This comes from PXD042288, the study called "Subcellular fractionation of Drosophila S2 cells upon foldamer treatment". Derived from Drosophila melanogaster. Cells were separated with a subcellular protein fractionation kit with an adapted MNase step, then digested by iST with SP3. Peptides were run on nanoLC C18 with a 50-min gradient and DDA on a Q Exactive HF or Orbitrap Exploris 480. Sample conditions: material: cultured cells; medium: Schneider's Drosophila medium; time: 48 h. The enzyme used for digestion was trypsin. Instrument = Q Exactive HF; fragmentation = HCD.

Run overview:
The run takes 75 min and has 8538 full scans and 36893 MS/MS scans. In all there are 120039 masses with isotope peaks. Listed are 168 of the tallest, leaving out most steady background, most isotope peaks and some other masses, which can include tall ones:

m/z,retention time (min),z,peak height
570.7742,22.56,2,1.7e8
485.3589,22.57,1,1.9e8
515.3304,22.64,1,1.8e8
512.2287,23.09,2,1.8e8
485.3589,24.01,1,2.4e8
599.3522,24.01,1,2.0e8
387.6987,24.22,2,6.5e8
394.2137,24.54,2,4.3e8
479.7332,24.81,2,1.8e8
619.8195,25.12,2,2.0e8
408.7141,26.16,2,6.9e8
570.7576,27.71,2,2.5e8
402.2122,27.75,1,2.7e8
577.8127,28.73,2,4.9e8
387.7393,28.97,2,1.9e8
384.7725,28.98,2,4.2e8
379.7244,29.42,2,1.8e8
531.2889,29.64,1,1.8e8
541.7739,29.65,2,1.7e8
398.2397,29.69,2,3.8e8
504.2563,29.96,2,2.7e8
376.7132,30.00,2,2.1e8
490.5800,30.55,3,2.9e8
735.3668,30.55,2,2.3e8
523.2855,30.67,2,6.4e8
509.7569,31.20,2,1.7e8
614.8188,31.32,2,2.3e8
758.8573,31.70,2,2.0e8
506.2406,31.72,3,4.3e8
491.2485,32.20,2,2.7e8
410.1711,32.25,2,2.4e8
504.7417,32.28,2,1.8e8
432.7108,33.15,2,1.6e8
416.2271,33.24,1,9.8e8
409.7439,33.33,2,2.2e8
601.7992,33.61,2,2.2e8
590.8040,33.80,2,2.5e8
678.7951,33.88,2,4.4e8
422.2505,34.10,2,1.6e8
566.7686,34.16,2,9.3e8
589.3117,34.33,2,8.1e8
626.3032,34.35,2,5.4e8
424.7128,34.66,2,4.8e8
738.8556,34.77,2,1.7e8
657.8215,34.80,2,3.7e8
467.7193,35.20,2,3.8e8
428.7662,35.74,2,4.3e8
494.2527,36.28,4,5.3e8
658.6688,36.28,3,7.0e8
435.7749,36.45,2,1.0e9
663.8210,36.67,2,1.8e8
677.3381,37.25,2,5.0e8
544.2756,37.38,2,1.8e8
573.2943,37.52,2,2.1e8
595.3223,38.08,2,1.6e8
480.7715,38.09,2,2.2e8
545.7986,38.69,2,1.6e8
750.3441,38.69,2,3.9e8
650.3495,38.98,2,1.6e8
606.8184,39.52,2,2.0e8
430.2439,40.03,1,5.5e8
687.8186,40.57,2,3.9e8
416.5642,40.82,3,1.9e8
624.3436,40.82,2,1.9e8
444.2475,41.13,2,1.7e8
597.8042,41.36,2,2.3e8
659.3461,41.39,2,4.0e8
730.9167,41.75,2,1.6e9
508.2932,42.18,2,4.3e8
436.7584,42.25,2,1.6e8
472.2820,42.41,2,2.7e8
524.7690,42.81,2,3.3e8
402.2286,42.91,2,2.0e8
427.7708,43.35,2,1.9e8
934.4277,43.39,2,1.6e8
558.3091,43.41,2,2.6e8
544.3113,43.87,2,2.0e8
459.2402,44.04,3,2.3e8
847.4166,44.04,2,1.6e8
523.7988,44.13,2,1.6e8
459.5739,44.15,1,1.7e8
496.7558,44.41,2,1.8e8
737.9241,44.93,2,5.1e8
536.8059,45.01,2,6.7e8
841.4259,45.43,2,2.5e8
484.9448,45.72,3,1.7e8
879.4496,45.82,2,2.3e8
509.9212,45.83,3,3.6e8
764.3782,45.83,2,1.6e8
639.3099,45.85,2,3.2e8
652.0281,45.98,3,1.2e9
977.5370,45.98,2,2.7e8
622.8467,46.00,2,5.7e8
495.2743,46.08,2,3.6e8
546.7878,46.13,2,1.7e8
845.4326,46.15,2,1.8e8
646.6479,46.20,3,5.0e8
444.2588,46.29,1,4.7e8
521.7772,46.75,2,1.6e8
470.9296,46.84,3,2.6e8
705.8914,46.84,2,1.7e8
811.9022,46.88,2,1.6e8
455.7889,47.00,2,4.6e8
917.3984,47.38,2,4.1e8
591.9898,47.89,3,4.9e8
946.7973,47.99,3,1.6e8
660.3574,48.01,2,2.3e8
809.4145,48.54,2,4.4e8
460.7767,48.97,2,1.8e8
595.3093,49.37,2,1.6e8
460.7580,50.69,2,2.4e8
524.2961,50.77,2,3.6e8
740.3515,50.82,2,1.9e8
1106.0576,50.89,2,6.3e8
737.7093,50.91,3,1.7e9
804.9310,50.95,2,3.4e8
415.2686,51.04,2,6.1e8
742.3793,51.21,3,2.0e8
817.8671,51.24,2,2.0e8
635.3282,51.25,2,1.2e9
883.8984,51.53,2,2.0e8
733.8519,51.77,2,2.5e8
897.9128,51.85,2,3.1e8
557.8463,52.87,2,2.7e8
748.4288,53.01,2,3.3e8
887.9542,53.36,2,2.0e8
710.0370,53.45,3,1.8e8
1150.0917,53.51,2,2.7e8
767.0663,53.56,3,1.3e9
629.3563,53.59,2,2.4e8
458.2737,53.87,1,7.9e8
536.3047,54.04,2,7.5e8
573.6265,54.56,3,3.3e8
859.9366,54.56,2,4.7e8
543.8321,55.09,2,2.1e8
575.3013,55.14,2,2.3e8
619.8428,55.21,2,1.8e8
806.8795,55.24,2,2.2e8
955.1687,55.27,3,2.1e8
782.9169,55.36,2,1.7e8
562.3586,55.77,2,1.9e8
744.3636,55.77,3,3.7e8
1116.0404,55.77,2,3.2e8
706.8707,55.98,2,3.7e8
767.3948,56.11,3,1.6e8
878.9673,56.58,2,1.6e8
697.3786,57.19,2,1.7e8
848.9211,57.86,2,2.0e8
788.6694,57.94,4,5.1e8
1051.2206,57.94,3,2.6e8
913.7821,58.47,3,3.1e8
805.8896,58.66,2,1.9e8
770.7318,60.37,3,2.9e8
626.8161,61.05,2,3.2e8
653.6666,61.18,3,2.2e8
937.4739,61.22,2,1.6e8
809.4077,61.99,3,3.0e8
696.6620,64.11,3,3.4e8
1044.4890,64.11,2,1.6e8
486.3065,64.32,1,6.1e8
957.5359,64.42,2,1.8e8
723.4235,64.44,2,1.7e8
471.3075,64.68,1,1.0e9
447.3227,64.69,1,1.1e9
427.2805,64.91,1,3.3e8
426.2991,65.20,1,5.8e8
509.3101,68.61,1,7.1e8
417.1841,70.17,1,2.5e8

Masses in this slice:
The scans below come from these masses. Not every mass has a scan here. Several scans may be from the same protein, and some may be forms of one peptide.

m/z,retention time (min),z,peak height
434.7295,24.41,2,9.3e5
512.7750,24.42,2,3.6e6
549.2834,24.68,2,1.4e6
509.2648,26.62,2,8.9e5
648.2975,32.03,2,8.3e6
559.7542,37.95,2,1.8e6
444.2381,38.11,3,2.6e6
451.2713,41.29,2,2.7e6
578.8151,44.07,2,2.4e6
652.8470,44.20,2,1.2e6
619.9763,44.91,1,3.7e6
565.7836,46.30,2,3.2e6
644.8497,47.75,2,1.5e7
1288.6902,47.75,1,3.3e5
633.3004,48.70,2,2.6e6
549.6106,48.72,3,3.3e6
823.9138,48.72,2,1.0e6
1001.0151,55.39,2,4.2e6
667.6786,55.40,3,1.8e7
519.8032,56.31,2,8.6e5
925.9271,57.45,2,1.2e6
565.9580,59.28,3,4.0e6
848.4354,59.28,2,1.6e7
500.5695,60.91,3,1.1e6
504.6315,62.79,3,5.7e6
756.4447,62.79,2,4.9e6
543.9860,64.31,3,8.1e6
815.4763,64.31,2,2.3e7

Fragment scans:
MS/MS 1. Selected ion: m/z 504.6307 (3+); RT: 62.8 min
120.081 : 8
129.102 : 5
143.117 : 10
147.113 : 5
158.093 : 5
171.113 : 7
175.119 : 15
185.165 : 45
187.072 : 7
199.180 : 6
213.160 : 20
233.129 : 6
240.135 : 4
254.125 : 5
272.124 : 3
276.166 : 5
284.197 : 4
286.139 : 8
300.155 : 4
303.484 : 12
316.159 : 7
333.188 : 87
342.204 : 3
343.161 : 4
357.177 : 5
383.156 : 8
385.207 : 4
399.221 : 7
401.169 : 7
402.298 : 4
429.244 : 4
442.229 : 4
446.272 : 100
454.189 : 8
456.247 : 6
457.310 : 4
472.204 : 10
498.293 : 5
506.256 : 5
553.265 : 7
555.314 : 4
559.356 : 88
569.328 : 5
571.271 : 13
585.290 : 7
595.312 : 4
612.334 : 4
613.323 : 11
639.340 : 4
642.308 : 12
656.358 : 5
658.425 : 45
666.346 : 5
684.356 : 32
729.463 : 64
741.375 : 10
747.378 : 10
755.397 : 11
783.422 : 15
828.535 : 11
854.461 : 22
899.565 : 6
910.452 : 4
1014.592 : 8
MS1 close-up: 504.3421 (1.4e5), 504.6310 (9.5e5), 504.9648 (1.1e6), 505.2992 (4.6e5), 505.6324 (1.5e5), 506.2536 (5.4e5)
Matched peaks: 175.119 = y(1) +R, 276.166 = y(2) +T, 333.188 = y(3) +G, 446.272 = y(4) +L, 559.356 = y(5) +I, 658.425 = y(6) +V, 729.463 = y(7) +A, 828.535 = y(8) +V, 899.565 = y(9) +A, 1014.592 = y(10) +D, 213.160 = b(2) +VI, 342.204 = b(3) +E, 399.221 = b(4) +G, 498.293 = b(5) +V, 613.323 = b(6) +D, 684.356 = b(7) +A, 783.422 = b(8) +V, 854.461 = b(9) +A, 158.093 = y(1)-NH3, 316.159 = y(3)-NH3, 429.244 = y(4)-NH3, 595.312 = b(6)-H2O, 666.346 = b(7)-H2O, 185.165 = a(2), 656.358 = a(7), 143.117 = internal AV-CO, 171.113 = internal AV, 187.072 = internal EG, 272.124 = internal GVD, 284.197 = internal AVI, 286.139 = internal EGV, 300.155 = internal IEG, 343.161 = internal GVDA, 357.177 = internal DAVA, 385.207 = internal VDAV, 401.169 = internal EGVD
Best candidate: VIEGVDAVAVILGTR
Probability correct: 99%
Alternative assignments: none in contention
Protein: RH49505p (CG9471, Q8SWZ8)

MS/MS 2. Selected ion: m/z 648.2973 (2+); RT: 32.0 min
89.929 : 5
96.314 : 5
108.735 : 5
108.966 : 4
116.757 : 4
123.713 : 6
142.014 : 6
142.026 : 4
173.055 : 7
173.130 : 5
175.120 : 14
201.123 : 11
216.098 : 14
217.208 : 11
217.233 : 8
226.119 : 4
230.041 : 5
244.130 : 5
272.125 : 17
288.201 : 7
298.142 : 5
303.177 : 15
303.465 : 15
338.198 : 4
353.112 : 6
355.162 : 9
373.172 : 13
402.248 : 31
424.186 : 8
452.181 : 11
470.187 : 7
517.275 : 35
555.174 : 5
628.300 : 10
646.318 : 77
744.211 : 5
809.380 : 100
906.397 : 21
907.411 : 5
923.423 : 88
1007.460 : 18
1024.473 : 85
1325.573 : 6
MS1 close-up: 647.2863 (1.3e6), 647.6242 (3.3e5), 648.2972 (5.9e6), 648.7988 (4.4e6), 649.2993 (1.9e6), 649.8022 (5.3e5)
Matched peaks: 175.120 = y(1) +R, 303.177 = y(2) +Q, 402.248 = y(3) +V, 517.275 = y(4) +D, 646.318 = y(5) +E, 809.380 = y(6) +Y, 923.423 = y(7) +N, 1024.473 = y(8) +T, 173.055 = b(2) +GD, 272.125 = b(3) +V, 373.172 = b(4) +T, 906.397 = y(7)-NH3, 355.162 = b(4)-H2O, 470.187 = b(5)-NH3, 244.130 = a(3), 173.130 = internal VT-CO, 201.123 = internal VT, 216.098 = internal TN
Best candidate: GDVTNYEDVQR
Probability correct: 99%
Alternative assignments: none in contention
Protein: RH49505p (CG9471, Q8SWZ8)

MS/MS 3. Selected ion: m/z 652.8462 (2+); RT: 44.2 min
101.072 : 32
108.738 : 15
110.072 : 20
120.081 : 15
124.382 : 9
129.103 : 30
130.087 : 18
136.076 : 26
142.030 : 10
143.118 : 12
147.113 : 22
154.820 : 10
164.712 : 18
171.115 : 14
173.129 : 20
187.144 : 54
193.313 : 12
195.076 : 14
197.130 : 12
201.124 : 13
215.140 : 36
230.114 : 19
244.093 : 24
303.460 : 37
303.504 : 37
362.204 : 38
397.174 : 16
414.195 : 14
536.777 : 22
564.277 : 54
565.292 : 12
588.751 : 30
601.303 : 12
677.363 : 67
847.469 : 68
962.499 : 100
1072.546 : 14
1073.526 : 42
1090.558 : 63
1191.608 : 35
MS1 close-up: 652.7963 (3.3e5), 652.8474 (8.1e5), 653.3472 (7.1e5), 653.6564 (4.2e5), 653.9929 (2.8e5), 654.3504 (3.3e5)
Matched peaks: 147.113 = y(1) +K, 362.204 = y(4) +GAS, 564.277 = y(5) +W[+15.9949], 677.363 = y(6) +L, 847.469 = y(8) +GL, 962.499 = y(9) +D, 1090.558 = y(10) +Q, 1191.608 = y(11) +T, 215.140 = b(2) +IT, 129.103 = y(1)-H2O, 130.087 = y(1)-NH3, 1072.546 = y(10)-H2O, 1073.526 = y(10)-NH3, 536.777 = y(10)-H2O²⁺, 197.130 = b(2)-H2O, 187.144 = a(2), 143.118 = internal GL-CO, 171.115 = internal GL, 230.114 = internal TQ, 244.093 = internal QD, 101.072 = imm(Q)
Best candidate: ITQDGLLW[+15.9949]GASK
Probability correct: 90%
Alternative assignments: none in contention
Protein: Probable elongation factor 1-delta (eEF1delta, Q9VL18)

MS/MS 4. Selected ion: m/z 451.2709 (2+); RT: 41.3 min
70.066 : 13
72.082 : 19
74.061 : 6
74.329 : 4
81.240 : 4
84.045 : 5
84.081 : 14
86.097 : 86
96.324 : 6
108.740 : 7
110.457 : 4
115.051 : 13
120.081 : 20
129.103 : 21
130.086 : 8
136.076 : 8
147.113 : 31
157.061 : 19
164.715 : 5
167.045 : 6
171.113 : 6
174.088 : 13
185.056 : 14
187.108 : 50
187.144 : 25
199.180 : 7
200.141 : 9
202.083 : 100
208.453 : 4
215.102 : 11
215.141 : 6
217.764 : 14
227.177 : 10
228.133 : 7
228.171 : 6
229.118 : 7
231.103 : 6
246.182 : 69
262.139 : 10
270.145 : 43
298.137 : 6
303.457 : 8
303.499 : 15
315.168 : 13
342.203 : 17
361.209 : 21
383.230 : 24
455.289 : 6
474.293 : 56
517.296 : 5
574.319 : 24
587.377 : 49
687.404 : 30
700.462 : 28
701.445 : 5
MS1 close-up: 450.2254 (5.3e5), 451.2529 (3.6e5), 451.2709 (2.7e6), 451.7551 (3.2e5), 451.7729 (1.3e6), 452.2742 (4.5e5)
Matched peaks: 147.113 = y(1) +K, 246.182 = y(2) +V, 361.209 = y(3) +D, 474.293 = y(4) +L, 587.377 = y(5) +I, 700.462 = y(6) +I, 202.083 = b(2) +SN, 315.168 = b(3) +I, 129.103 = y(1)-H2O, 130.086 = y(1)-NH3, 228.171 = y(2)-H2O, 185.056 = b(2)-NH3, 298.137 = b(3)-NH3, 174.088 = a(2), 187.108 = internal DV-CO, 199.180 = internal II-CO, 200.141 = internal NI-CO, 215.102 = internal DV, 227.177 = internal II, 228.133 = internal NI, 229.118 = internal LD, 342.203 = internal ILD, 455.289 = internal IILD, 72.082 = imm(V), 84.081 = imm(K-NH3), 86.097 = imm(L/I)
Best candidate: SNIILDVK
Probability correct: 99%
Alternative assignments: none in contention
Protein: Probable elongation factor 1-delta (eEF1delta, Q9VL18)

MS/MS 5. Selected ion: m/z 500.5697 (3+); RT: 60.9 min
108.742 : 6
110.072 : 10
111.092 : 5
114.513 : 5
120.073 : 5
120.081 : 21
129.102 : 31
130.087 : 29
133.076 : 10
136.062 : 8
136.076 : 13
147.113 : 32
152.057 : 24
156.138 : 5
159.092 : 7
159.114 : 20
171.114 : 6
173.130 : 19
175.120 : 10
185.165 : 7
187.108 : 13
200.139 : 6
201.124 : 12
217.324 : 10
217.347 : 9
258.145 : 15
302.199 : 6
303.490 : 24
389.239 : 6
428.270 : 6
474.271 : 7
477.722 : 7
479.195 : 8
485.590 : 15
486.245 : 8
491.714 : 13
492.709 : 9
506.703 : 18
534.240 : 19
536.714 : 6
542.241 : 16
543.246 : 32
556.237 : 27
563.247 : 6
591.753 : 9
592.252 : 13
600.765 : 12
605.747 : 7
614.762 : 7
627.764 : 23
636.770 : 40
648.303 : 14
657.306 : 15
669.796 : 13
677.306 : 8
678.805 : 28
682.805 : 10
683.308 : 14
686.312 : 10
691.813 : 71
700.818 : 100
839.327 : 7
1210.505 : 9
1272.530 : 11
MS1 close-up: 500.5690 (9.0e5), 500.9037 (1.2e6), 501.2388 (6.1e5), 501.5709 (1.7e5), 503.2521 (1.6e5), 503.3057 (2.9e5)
Matched peaks: 147.113 = y(1) +K, 389.239 = y(3) +IE, 556.237 = y(4) +E[+37.9469], 543.246 = y(8)²⁺, 600.765 = y(9)²⁺ +D, 657.306 = y(10)²⁺ +I, 700.818 = y(11)²⁺ +S, 187.108 = b(2) +VS, 129.102 = y(1)-H2O, 130.087 = y(1)-NH3, 258.145 = y(2)-H2O, 534.240 = y(8)-H2O²⁺, 591.753 = y(9)-H2O²⁺, 592.252 = y(9)-NH3²⁺, 648.303 = y(10)-H2O²⁺, 691.813 = y(11)-H2O²⁺, 159.114 = a(2), 173.130 = internal SI-CO, 201.124 = internal SI, 159.092 = imm(W)
Best candidate: VSIDWLTEEIEK, carrying a calcium ion in place of two protons (+37.947 Da) at an undetermined site
Probability correct: 90%
Alternative assignments: none in contention
Protein: Probable elongation factor 1-delta (eEF1delta, Q9VL18)

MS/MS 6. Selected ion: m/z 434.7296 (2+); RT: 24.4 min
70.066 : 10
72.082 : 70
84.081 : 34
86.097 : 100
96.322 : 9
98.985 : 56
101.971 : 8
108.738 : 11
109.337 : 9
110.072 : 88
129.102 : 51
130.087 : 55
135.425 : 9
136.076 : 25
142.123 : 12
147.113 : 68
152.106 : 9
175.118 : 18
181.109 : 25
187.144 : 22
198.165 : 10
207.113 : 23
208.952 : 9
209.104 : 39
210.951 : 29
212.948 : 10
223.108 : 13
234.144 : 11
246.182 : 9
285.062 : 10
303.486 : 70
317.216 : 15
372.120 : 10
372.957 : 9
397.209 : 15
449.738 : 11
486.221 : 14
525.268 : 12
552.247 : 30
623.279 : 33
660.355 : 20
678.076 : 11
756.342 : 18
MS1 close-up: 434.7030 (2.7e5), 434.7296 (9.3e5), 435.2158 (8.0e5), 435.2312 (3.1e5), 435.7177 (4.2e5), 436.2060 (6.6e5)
Matched peaks: 147.113 = y(1) +K, 246.182 = y(2) +V, 317.216 = y(3) +A, 660.355 = y(6) +LDD, 209.104 = b(2) +HA, 552.247 = b(5) +LDD, 623.279 = b(6) +A, 129.102 = y(1)-H2O, 130.087 = y(1)-NH3, 181.109 = a(2), 72.082 = imm(V), 84.081 = imm(K-NH3), 86.097 = imm(L/I), 110.072 = imm(H)
Best candidate: HALDDAVK
Probability correct: 95%
Alternative assignments: none in contention
Protein: Signal peptidase complex subunit 2 (Spase25, Q9VYY2)

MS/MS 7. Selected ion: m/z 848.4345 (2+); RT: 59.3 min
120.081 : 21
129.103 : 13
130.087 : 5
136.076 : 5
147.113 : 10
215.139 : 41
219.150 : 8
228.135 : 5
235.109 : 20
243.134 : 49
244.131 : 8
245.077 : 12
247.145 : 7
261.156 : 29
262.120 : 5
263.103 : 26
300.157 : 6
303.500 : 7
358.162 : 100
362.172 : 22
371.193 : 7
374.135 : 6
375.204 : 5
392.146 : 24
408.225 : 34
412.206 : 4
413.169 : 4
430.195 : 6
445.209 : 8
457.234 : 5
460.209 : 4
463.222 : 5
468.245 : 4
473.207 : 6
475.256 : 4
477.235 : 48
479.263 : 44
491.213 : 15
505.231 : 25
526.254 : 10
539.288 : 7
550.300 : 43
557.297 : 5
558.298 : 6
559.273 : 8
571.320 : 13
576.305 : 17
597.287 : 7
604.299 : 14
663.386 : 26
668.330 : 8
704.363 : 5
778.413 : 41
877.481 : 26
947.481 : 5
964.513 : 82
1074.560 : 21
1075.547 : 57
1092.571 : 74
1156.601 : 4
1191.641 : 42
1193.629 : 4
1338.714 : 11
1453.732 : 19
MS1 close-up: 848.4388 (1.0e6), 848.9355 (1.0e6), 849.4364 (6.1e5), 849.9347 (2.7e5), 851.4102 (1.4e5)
Matched peaks: 147.113 = y(1) +K, 261.156 = y(2) +N, 408.225 = y(3) +F, 479.263 = y(4) +A, 550.300 = y(5) +A, 663.386 = y(6) +I, 778.413 = y(7) +D, 877.481 = y(8) +V, 964.513 = y(9) +S, 1092.571 = y(10) +Q, 1191.641 = y(11) +V, 1338.714 = y(12) +F, 1453.732 = y(13) +D, 243.134 = b(2) +LE, 358.162 = b(3) +D, 505.231 = b(4) +F, 604.299 = b(5) +V, 129.103 = y(1)-H2O, 130.087 = y(1)-NH3, 244.131 = y(2)-NH3, 947.481 = y(9)-NH3, 1074.560 = y(10)-H2O, 1075.547 = y(10)-NH3, 215.139 = a(2), 477.235 = a(4), 576.305 = a(5), 219.150 = internal FV-CO, 228.135 = internal VQ, 235.109 = internal DF-CO, 245.077 = internal ED, 247.145 = internal FV, 262.120 = internal FN, 263.103 = internal DF, 300.157 = internal DIA, 362.172 = internal DFV, 371.193 = internal DIAA, 374.135 = internal EDF-H2O, 375.204 = internal FVQ, 392.146 = internal EDF, 430.195 = internal QSVD, 491.213 = internal EDFV, 120.081 = imm(F)
Best candidate: LEDFVQSVDIAAFNK
Probability correct: 99%
Alternative assignments: none in contention
Protein: Probable elongation factor 1-delta (eEF1delta, Q9VL18)

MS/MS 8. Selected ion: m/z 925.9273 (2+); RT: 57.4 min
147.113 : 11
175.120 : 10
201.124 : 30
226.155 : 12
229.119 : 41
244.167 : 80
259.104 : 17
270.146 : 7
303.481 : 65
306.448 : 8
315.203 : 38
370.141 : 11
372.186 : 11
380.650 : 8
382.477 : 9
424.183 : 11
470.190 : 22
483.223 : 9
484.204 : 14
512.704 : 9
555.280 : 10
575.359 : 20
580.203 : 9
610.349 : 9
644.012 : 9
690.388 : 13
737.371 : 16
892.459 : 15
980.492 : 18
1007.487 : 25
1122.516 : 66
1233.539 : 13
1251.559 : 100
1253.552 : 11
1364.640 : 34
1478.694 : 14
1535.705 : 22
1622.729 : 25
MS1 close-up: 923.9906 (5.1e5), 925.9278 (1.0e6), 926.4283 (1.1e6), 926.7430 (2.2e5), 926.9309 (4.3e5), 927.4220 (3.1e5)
Matched peaks: none
Best candidate: unassigned

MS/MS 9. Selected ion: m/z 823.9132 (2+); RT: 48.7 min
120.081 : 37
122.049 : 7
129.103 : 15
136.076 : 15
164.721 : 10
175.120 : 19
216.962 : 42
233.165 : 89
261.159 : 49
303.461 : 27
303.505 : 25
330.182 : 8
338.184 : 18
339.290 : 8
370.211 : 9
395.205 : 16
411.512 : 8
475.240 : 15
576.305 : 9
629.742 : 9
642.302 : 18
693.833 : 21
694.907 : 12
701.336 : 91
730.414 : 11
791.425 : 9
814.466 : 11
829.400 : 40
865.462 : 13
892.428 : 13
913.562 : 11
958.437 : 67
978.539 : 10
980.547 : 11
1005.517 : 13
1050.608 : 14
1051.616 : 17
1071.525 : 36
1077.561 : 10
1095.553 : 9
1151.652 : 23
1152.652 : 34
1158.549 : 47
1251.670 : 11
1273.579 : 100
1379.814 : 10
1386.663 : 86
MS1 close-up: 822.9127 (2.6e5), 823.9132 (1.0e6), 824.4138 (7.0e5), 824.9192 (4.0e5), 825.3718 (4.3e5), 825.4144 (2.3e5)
Matched peaks: 175.120 = y(1) +R, 338.184 = y(2) +Y, 475.240 = y(3) +H, 701.336 = y(5) +PE, 829.400 = y(6) +Q, 958.437 = y(7) +E, 1071.525 = y(8) +L, 1158.549 = y(9) +S, 1273.579 = y(10) +D, 1386.663 = y(11) +I, 693.833 = y(11)²⁺, 261.159 = b(2) +FI, 576.305 = b(5) +IDS, 233.165 = a(2), 120.081 = imm(F), 136.076 = imm(Y)
Best candidate: FIIDSLEQPEHYR
Probability correct: 99%
Alternative assignments: none in contention
Protein: RH49505p (CG9471, Q8SWZ8)

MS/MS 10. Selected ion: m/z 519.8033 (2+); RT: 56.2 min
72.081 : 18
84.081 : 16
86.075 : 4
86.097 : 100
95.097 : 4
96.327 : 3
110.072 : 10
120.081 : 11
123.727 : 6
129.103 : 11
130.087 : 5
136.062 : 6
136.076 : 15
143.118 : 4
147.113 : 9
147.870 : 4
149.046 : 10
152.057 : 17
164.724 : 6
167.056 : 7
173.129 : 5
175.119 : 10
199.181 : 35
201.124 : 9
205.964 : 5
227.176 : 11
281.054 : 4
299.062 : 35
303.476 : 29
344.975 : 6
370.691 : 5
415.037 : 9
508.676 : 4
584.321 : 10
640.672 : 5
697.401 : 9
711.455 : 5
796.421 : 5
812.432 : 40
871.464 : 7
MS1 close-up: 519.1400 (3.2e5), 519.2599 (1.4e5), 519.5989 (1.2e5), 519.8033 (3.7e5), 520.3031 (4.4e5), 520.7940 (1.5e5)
Matched peaks: 175.119 = y(1) +R, 584.321 = y(4) +YFV, 697.401 = y(5) +L, 812.432 = y(6) +D, 227.176 = b(2) +II, 199.181 = a(2), 72.081 = imm(V), 86.097 = imm(L/I), 120.081 = imm(F), 136.076 = imm(Y)
Best candidate: IIDLYFVR
Probability correct: 95%
Alternative assignments: none in contention
Protein: Trafficking protein particle complex subunit 5 (Trs31, Q7K2Q8)

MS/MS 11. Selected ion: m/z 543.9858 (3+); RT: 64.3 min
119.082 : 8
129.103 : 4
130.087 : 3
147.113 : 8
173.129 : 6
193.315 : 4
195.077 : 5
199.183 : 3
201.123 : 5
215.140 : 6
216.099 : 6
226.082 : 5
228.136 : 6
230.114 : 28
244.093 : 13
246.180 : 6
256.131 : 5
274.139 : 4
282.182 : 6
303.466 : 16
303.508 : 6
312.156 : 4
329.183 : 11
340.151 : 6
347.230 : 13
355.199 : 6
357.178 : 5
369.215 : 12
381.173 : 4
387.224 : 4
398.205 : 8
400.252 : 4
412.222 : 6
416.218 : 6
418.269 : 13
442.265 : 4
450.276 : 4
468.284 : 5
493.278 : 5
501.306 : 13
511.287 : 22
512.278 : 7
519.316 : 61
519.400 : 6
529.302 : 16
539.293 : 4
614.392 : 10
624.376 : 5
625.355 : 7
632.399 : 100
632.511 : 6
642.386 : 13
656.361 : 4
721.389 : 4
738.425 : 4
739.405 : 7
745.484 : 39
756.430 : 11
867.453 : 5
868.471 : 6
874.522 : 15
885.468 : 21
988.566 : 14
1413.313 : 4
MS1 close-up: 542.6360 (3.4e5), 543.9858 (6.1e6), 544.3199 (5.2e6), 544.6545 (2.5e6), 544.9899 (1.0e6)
Matched peaks: 147.113 = y(1) +K, 246.180 = y(2) +V, 347.230 = y(3) +T, 418.269 = y(4) +A, 519.316 = y(5) +T, 632.399 = y(6) +L, 745.484 = y(7) +L, 874.522 = y(8) +E, 988.566 = y(9) +N, 230.114 = b(2) +TQ, 329.183 = b(3) +V, 416.218 = b(4) +S, 529.302 = b(5) +L, 642.386 = b(6) +L, 756.430 = b(7) +N, 885.468 = b(8) +E, 129.103 = y(1)-H2O, 130.087 = y(1)-NH3, 400.252 = y(4)-H2O, 201.123 = y(4)-NH3²⁺, 501.306 = y(5)-H2O, 614.392 = y(6)-H2O, 312.156 = b(3)-NH3, 398.205 = b(4)-H2O, 511.287 = b(5)-H2O, 512.278 = b(5)-NH3, 624.376 = b(6)-H2O, 625.355 = b(6)-NH3, 738.425 = b(7)-H2O, 739.405 = b(7)-NH3, 867.453 = b(8)-H2O, 215.140 = internal LT, 216.099 = internal NE-CO, 226.082 = internal NE-H2O, 228.136 = internal QV, 244.093 = internal NE, 256.131 = internal TAT-H2O, 274.139 = internal TAT, 357.178 = internal LNE, 387.224 = internal LTAT
Best candidate: TQVSLLNELLTATVK
Probability correct: 98%
Alternative assignments: none in contention
Protein: Probable elongation factor 1-delta (eEF1delta, Q9VL18)

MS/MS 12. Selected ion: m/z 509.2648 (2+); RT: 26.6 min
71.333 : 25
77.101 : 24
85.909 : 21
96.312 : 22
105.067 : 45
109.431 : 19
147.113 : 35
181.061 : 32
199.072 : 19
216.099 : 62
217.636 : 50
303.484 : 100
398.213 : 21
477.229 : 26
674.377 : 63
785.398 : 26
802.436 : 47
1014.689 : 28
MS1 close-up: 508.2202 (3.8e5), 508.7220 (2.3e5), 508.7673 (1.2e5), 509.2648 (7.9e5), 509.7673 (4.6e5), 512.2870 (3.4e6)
Matched peaks: 147.113 = y(1) +K, 674.377 = y(6), 802.436 = y(7) +Q, 216.099 = b(2) +SQ, 785.398 = y(7)-NH3, 199.072 = b(2)-NH3
Best candidate: SQQGEELVK
Probability correct: 85%
Alternative assignments: something else - 15%
Protein: Signal peptidase complex subunit 2 (Spase25, Q9VYY2)

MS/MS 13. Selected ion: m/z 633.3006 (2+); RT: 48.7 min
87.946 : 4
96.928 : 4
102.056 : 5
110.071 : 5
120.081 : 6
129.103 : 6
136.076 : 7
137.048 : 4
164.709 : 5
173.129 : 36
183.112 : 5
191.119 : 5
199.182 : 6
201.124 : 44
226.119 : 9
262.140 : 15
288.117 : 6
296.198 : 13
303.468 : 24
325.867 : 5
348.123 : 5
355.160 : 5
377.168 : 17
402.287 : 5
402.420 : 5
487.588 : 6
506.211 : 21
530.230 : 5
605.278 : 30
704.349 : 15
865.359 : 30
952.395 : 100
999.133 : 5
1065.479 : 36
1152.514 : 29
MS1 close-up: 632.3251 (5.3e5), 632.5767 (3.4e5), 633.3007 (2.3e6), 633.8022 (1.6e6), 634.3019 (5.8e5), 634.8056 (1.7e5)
Matched peaks: 262.140 = y(2) +DK, 377.168 = y(3) +D, 506.211 = y(4) +E, 605.278 = y(5) +V, 704.349 = y(6) +V, 865.359 = y(7) +C[+58.0055], 952.395 = y(8) +S, 1065.479 = y(9) +I, 1152.514 = y(10) +S, 201.124 = b(2) +LS, 129.103 = y(1)-H2O, 183.112 = b(2)-H2O, 296.198 = b(3)-H2O, 173.129 = a(2), 348.123 = internal SC[+58.0055]V, 102.056 = imm(E)
Best candidate: LSISC[+58.0055]VVEDDK
Probability correct: 90%
Alternative assignments: none in contention
Protein: Probable elongation factor 1-delta (eEF1delta, Q9VL18)

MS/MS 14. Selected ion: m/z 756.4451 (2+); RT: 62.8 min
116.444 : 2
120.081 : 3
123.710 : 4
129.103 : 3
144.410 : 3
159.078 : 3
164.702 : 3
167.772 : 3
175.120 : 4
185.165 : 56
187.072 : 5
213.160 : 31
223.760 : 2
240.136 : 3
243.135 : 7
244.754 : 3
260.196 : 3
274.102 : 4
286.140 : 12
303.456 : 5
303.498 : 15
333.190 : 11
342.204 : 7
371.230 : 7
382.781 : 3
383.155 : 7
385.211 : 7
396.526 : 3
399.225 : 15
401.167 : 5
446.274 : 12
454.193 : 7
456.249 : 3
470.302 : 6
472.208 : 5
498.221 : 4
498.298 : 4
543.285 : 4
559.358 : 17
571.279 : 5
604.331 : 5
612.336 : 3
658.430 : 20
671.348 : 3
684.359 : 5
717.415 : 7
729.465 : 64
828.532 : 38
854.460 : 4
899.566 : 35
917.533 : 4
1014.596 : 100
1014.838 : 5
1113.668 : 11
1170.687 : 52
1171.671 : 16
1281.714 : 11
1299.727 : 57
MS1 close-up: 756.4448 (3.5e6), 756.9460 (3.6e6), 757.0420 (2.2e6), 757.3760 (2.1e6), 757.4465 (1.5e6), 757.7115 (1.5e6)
The same neutral mass as scan 1, in a different charge state and at about the same time. The peaks in common include that scan's y(3), y(4), y(5), y(6), y(7), y(8), y(9) and y(10).
Matched peaks: 175.120 = y(1) +R, 333.190 = y(3) +GT, 446.274 = y(4) +L, 559.358 = y(5) +I, 658.430 = y(6) +V, 729.465 = y(7) +A, 828.532 = y(8) +V, 899.566 = y(9) +A, 1014.596 = y(10) +D, 1113.668 = y(11) +V, 1170.687 = y(12) +G, 1299.727 = y(13) +E, 213.160 = b(2) +VI, 342.204 = b(3) +E, 399.225 = b(4) +G, 498.298 = b(5) +V, 684.359 = b(7) +DA, 854.460 = b(9) +VA, 1281.714 = y(13)-H2O, 185.165 = a(2), 371.230 = a(4), 470.302 = a(5), 187.072 = internal EG, 243.135 = internal IE, 286.140 = internal EGV, 385.211 = internal VDAV, 401.167 = internal EGVD
Best candidate: VIEGVDAVAVILGTR
Probability correct: 99%
Alternative assignments: none in contention
Protein: RH49505p (CG9471, Q8SWZ8)
Likely interfering peptide: SADELLSFSSGEESLLESQIK (3+, m/z 757.04): 159.078 = b(2), 260.196 = y(2), 274.102 = b(3), 604.331 = y(5), 717.415 = y(6), 917.533 = y(8)

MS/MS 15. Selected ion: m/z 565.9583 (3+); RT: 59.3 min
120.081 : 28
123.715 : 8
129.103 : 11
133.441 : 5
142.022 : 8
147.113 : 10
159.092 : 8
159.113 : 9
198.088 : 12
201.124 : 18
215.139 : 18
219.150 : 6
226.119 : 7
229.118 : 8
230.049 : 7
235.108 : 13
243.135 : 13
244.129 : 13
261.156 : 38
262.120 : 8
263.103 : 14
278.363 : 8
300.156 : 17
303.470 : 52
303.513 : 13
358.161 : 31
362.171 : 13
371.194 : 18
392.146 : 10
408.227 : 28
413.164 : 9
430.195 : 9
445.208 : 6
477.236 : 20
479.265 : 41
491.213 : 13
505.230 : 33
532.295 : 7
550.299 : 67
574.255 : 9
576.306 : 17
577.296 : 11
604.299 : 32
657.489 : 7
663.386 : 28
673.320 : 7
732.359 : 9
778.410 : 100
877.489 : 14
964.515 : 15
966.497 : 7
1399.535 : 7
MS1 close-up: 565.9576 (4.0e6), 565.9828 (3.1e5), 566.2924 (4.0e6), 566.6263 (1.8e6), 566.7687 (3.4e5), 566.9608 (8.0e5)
Same neutral mass as scan 7, in a different charge state and at about the same time. Recurring here: scan 7's y(2), y(3), y(4), y(5), y(6), y(7), y(8) and y(9).
Matched peaks: 147.113 = y(1) +K, 261.156 = y(2) +N, 408.227 = y(3) +F, 479.265 = y(4) +A, 550.299 = y(5) +A, 663.386 = y(6) +I, 778.410 = y(7) +D, 877.489 = y(8) +V, 964.515 = y(9) +S, 243.135 = b(2) +LE, 358.161 = b(3) +D, 505.230 = b(4) +F, 604.299 = b(5) +V, 732.359 = b(6) +Q, 129.103 = y(1)-H2O, 244.129 = y(2)-NH3, 215.139 = a(2), 477.236 = a(4), 576.306 = a(5), 201.124 = internal DI-CO, 229.118 = internal DI, 235.108 = internal DF-CO, 262.120 = internal FN, 263.103 = internal DF, 300.156 = internal DIA, 362.171 = internal DFV, 371.194 = internal DIAA, 392.146 = internal EDF, 430.195 = internal QSVD, 491.213 = internal EDFV, 120.081 = imm(F)
Best candidate: LEDFVQSVDIAAFNK
Probability correct: 99%
Alternative assignments: none in contention
Protein: Probable elongation factor 1-delta (eEF1delta, Q9VL18)

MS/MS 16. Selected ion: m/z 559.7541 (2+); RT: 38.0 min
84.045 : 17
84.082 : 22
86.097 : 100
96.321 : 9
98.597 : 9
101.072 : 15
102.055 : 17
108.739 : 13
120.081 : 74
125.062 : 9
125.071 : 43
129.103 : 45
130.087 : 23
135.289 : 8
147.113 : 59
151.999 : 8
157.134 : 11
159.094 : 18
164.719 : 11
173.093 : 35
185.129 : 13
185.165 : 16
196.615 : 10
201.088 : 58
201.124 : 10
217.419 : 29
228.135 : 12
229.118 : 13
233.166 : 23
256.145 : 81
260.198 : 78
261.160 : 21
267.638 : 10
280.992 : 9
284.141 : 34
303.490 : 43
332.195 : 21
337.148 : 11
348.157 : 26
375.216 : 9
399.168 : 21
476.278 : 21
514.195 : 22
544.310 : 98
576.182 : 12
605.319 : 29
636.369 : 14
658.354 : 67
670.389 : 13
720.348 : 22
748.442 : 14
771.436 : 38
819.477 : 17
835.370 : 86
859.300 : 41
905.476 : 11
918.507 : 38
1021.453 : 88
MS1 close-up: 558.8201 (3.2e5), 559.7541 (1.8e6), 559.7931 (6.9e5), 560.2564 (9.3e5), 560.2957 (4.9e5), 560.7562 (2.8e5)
Matched peaks: 147.113 = y(1) +K, 260.198 = y(2) +L, 476.278 = y(4) +TD, 605.319 = y(5) +E, 720.348 = y(6) +D, 835.370 = y(7) +D, 1021.453 = y(8) +W, 284.141 = b(2) +PW, 399.168 = b(3) +D, 514.195 = b(4) +D, 859.300 = b(7) +ETD, 129.103 = y(1)-H2O, 130.087 = y(1)-NH3, 256.145 = a(2), 201.124 = internal DL-CO, 229.118 = internal DL, 84.045 = imm(E-H2O), 84.082 = imm(K-NH3), 86.097 = imm(L/I), 102.055 = imm(E), 159.094 = imm(W)
Best candidate: PWDDETDLK
Probability correct: 99%
Alternative assignments: none in contention
Protein: Probable elongation factor 1-delta (eEF1delta, Q9VL18)

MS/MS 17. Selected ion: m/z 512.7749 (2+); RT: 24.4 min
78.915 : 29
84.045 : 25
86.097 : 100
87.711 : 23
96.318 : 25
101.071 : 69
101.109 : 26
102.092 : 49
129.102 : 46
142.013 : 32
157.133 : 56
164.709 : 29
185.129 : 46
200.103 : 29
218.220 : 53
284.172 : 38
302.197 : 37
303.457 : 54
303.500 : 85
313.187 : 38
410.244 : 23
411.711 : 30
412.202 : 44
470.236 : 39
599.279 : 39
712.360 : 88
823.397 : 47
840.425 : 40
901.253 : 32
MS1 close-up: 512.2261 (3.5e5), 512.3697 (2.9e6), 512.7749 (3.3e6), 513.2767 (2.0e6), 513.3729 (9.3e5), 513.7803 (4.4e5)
Matched peaks: 284.172 = y(2) +HK, 470.236 = y(4) +GE, 599.279 = y(5) +E, 712.360 = y(6) +L, 840.425 = y(7) +Q, 185.129 = b(2) +LA, 313.187 = b(3) +Q, 129.102 = y(1)-H2O, 823.397 = y(7)-NH3, 411.711 = y(7)-H2O²⁺, 412.202 = y(7)-NH3²⁺, 157.133 = a(2), 200.103 = internal AQ, 84.045 = imm(E-H2O), 86.097 = imm(L/I), 101.071 = imm(Q)
Best candidate: LAQLEGEHK
Probability correct: 99%
Alternative assignments: none in contention
Protein: Probable elongation factor 1-delta (eEF1delta, Q9VL18)

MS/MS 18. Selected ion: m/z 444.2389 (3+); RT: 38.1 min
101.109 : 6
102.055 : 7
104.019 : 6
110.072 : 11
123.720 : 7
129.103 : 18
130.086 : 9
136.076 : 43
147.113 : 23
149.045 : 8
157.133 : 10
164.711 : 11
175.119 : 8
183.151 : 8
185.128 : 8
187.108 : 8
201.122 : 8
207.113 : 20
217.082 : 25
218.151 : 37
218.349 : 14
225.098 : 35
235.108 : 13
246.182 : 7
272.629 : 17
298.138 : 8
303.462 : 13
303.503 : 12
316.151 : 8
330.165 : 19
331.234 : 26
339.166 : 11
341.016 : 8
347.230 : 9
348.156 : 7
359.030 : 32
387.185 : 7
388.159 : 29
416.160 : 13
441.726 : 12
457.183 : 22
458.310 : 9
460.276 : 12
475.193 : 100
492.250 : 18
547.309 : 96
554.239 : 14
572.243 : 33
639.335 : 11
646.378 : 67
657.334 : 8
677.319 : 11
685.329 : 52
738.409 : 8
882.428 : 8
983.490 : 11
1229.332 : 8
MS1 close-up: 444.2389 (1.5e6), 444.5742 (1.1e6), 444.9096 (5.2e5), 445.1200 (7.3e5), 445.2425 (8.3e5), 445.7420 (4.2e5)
Matched peaks: 147.113 = y(1) +K, 218.151 = y(2) +A, 331.234 = y(3) +I, 460.276 = y(4) +E, 547.309 = y(5) +S, 646.378 = y(6) +V, 225.098 = b(2) +SH, 388.159 = b(3) +Y, 475.193 = b(4) +S, 572.243 = b(5) +P, 685.329 = b(6) +L, 129.103 = y(1)-H2O, 130.086 = y(1)-NH3, 201.122 = y(2)-NH3, 457.183 = b(4)-H2O, 554.239 = b(5)-H2O, 657.334 = a(6), 157.133 = internal IA-CO, 185.128 = internal IA, 187.108 = internal VS, 217.082 = internal SE, 298.138 = internal VSE-H2O, 316.151 = internal VSE, 330.165 = internal SEI, 348.156 = internal YSP, 102.055 = imm(E), 110.072 = imm(H), 136.076 = imm(Y)
Best candidate: SHYSPLVSEIAK
Probability correct: 99%
Alternative assignments: none in contention
Protein: Probable elongation factor 1-delta (eEF1delta, Q9VL18)

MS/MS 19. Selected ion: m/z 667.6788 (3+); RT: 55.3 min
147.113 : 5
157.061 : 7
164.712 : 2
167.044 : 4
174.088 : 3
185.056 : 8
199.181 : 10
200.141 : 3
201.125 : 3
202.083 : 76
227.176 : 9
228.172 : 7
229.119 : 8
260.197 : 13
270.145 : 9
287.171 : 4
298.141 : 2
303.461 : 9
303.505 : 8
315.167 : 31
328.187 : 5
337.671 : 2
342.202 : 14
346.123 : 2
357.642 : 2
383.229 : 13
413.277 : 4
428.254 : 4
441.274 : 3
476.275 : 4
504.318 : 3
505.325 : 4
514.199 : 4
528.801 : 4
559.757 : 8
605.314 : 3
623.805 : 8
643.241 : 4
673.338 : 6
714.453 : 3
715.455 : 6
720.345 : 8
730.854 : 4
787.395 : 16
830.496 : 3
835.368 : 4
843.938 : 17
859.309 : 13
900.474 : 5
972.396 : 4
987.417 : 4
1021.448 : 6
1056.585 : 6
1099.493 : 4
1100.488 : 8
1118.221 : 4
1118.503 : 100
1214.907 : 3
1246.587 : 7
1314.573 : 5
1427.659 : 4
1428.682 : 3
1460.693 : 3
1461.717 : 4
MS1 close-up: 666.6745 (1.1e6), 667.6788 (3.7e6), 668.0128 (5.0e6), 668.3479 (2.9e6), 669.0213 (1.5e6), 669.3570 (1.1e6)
Relative to scan 16, the neutral mass is about 882.52 Da heavier. Shared peaks include that scan's y(1), y(2), y(4), y(5), y(6), y(7) and y(8).
Matched peaks: 147.113 = y(1) +K, 260.197 = y(2) +L, 476.275 = y(4) +TD, 605.314 = y(5) +E, 720.345 = y(6) +D, 835.368 = y(7) +D, 1021.448 = y(8) +W, 1118.503 = y(9) +P, 559.757 = y(9)²⁺, 1246.587 = y(10) +K, 623.805 = y(10)²⁺, 673.338 = y(11)²⁺ +V, 1460.693 = y(12) +D, 730.854 = y(12)²⁺, 787.395 = y(13)²⁺ +L, 843.938 = y(14)²⁺ +I, 900.474 = y(15)²⁺ +I, 202.083 = b(2) +SN, 315.167 = b(3) +I, 428.254 = b(4) +I, 1100.488 = y(9)-H2O, 185.056 = b(2)-NH3, 298.141 = b(3)-NH3, 174.088 = a(2), 287.171 = a(3), 199.181 = internal II-CO, 201.125 = internal LD-CO, 227.176 = internal II, 228.172 = internal VK, 229.119 = internal LD, 328.187 = internal LDV, 342.202 = internal ILD, 346.123 = internal DET, 441.274 = internal ILDV, 643.241 = internal PWDDE
Best candidate: SNIILDVKPWDDETDLK
Probability correct: 99%
Alternative assignments: none in contention
Protein: Probable elongation factor 1-delta (eEF1delta, Q9VL18)

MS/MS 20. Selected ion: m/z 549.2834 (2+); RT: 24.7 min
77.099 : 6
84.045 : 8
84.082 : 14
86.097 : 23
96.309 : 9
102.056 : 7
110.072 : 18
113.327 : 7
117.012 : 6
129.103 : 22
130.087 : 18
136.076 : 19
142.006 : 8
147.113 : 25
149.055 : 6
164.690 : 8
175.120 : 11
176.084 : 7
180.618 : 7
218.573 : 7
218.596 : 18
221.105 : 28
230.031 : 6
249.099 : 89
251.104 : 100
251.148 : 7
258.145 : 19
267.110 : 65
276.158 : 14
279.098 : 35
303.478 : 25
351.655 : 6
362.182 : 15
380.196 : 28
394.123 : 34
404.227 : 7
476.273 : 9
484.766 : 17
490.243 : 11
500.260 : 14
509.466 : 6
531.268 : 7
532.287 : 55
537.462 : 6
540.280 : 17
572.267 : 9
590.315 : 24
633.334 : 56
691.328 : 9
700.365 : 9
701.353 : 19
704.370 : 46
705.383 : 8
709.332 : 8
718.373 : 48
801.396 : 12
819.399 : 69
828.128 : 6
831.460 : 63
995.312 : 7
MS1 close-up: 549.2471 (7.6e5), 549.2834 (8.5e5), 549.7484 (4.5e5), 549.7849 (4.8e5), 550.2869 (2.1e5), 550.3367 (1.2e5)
Matched peaks: 147.113 = y(1) +K, 276.158 = y(2) +E, 476.273 = y(4) +SL, 590.315 = y(5) +N, 718.373 = y(6) +Q, 831.460 = y(7) +I, 484.766 = y(8)²⁺ +H, 267.110 = b(2) +EH, 380.196 = b(3) +I, 709.332 = b(6) +QNS, 129.103 = y(1)-H2O, 130.087 = y(1)-NH3, 258.145 = y(2)-H2O, 700.365 = y(6)-H2O, 701.353 = y(6)-NH3, 249.099 = b(2)-H2O, 362.182 = b(3)-H2O, 490.243 = b(4)-H2O, 691.328 = b(6)-H2O, 102.056 = a(1), 540.280 = parent-H2O²⁺, 84.045 = imm(E-H2O), 84.082 = imm(K-NH3), 86.097 = imm(L/I), 110.072 = imm(H)
Best candidate: EHIQNSLEK
Probability correct: 99%
Alternative assignments: none in contention
Protein: Probable elongation factor 1-delta (eEF1delta, Q9VL18)
Likely interfering peptide: DYDATGAQTR (2+, m/z 549.25): 175.120 = y(1), 279.098 = b(2), 394.123 = b(3), 404.227 = y(3), 532.287 = y(5), 633.334 = y(6), 704.370 = y(7), 819.399 = y(8)

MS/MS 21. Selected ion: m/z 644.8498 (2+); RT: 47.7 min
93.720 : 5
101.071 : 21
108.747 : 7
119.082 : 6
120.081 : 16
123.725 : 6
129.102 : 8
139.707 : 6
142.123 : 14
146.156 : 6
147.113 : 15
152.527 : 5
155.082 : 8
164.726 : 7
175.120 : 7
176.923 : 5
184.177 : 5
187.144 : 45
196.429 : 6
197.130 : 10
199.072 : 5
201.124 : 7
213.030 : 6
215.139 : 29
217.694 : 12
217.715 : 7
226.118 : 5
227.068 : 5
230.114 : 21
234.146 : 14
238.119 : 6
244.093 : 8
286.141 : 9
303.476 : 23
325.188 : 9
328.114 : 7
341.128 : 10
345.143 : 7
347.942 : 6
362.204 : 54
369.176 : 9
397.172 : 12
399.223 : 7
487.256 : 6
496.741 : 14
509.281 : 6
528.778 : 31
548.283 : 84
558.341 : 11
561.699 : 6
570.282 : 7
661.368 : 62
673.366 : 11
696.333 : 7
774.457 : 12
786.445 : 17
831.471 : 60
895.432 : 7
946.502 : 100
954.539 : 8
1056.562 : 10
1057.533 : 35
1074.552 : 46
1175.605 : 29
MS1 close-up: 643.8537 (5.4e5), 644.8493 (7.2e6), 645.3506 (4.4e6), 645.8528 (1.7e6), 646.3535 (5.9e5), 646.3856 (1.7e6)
Compared with scan 3, the neutral mass is about 15.99 Da lighter. The peaks in common include that scan's b(2), y(1) and y(4). Shifted by that mass: scan 3's y(5) to 548.283, y(6) to 661.368, y(8) to 831.471, y(9) to 946.502, y(10) to 1074.552.
Matched peaks: 147.113 = y(1) +K, 234.146 = y(2) +S, 362.204 = y(4) +GA, 548.283 = y(5) +W, 661.368 = y(6) +L, 774.457 = y(7) +L, 831.471 = y(8) +G, 946.502 = y(9) +D, 1074.552 = y(10) +Q, 1175.605 = y(11) +T, 215.139 = b(2) +IT, 129.102 = y(1)-H2O, 1057.533 = y(10)-NH3, 528.778 = y(10)-H2O²⁺, 197.130 = b(2)-H2O, 325.188 = b(3)-H2O, 187.144 = a(2), 230.114 = internal TQ, 244.093 = internal QD, 286.141 = internal DGL, 345.143 = internal TQD, 399.223 = internal DGLL, 101.071 = imm(Q)
Best candidate: ITQDGLLWGASK
Probability correct: 99%
Alternative assignments: none in contention
Protein: Probable elongation factor 1-delta (eEF1delta, Q9VL18)

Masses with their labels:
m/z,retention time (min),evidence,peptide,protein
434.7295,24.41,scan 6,HALDDAVK,Spase25
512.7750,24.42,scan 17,LAQLEGEHK,eEF1delta
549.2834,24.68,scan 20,EHIQNSLEK,eEF1delta
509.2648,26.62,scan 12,SQQGEELVK,Spase25
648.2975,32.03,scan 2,GDVTNYEDVQR,RH49505p (Q8SWZ8)
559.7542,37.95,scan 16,PWDDETDLK,eEF1delta
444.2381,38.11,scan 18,SHYSPLVSEIAK,eEF1delta
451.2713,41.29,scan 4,SNIILDVK,eEF1delta
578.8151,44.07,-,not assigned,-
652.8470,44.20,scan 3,ITQDGLLW[+15.9949]GASK,eEF1delta
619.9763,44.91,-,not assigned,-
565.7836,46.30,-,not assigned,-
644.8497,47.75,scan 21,ITQDGLLWGASK,eEF1delta
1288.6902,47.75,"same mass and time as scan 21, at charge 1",ITQDGLLWGASK,eEF1delta
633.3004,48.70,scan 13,LSISC[+58.0055]VVEDDK,eEF1delta
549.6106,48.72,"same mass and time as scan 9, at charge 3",FIIDSLEQPEHYR,RH49505p (Q8SWZ8)
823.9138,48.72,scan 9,FIIDSLEQPEHYR,RH49505p (Q8SWZ8)
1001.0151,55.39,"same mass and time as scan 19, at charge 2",SNIILDVKPWDDETDLK,eEF1delta
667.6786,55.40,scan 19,SNIILDVKPWDDETDLK,eEF1delta
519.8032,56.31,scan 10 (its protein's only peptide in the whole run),IIDLYFVR,Trs31 (rests on one peptide)
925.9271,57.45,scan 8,not assigned,-
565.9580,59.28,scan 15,LEDFVQSVDIAAFNK,eEF1delta
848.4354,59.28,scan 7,LEDFVQSVDIAAFNK,eEF1delta
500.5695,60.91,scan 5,"VSIDWLTEEIEK, carrying a calcium ion in place of two protons (+37.947 Da) at an undetermined site",eEF1delta
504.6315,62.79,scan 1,VIEGVDAVAVILGTR,RH49505p (Q8SWZ8)
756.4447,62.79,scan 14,VIEGVDAVAVILGTR,RH49505p (Q8SWZ8)
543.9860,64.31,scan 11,TQVSLLNELLTATVK,eEF1delta
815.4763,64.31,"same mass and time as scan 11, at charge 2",TQVSLLNELLTATVK,eEF1delta

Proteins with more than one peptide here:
- Scans 1, 2, 9 and 14: 3 peptides of RH49505p (CG9471, Q8SWZ8). These scans cover residues 51-76 and 180-192 of its 204 residues.
- Scans 3, 4, 5, 7, 11, 13, 15, 16, 17, 18, 19, 20 and 21: 11 peptides of Probable elongation factor 1-delta (eEF1delta, Q9VL18). These scans cover residues 34-45, 48-56, 74-82, 86-100, 171-187, 196-207 and 218-255 of its 256 residues.
- Scans 6 and 12: 2 peptides of Signal peptidase complex subunit 2 (Spase25, Q9VYY2). These scans cover residues 8-16 and 27-34 of its 199 residues.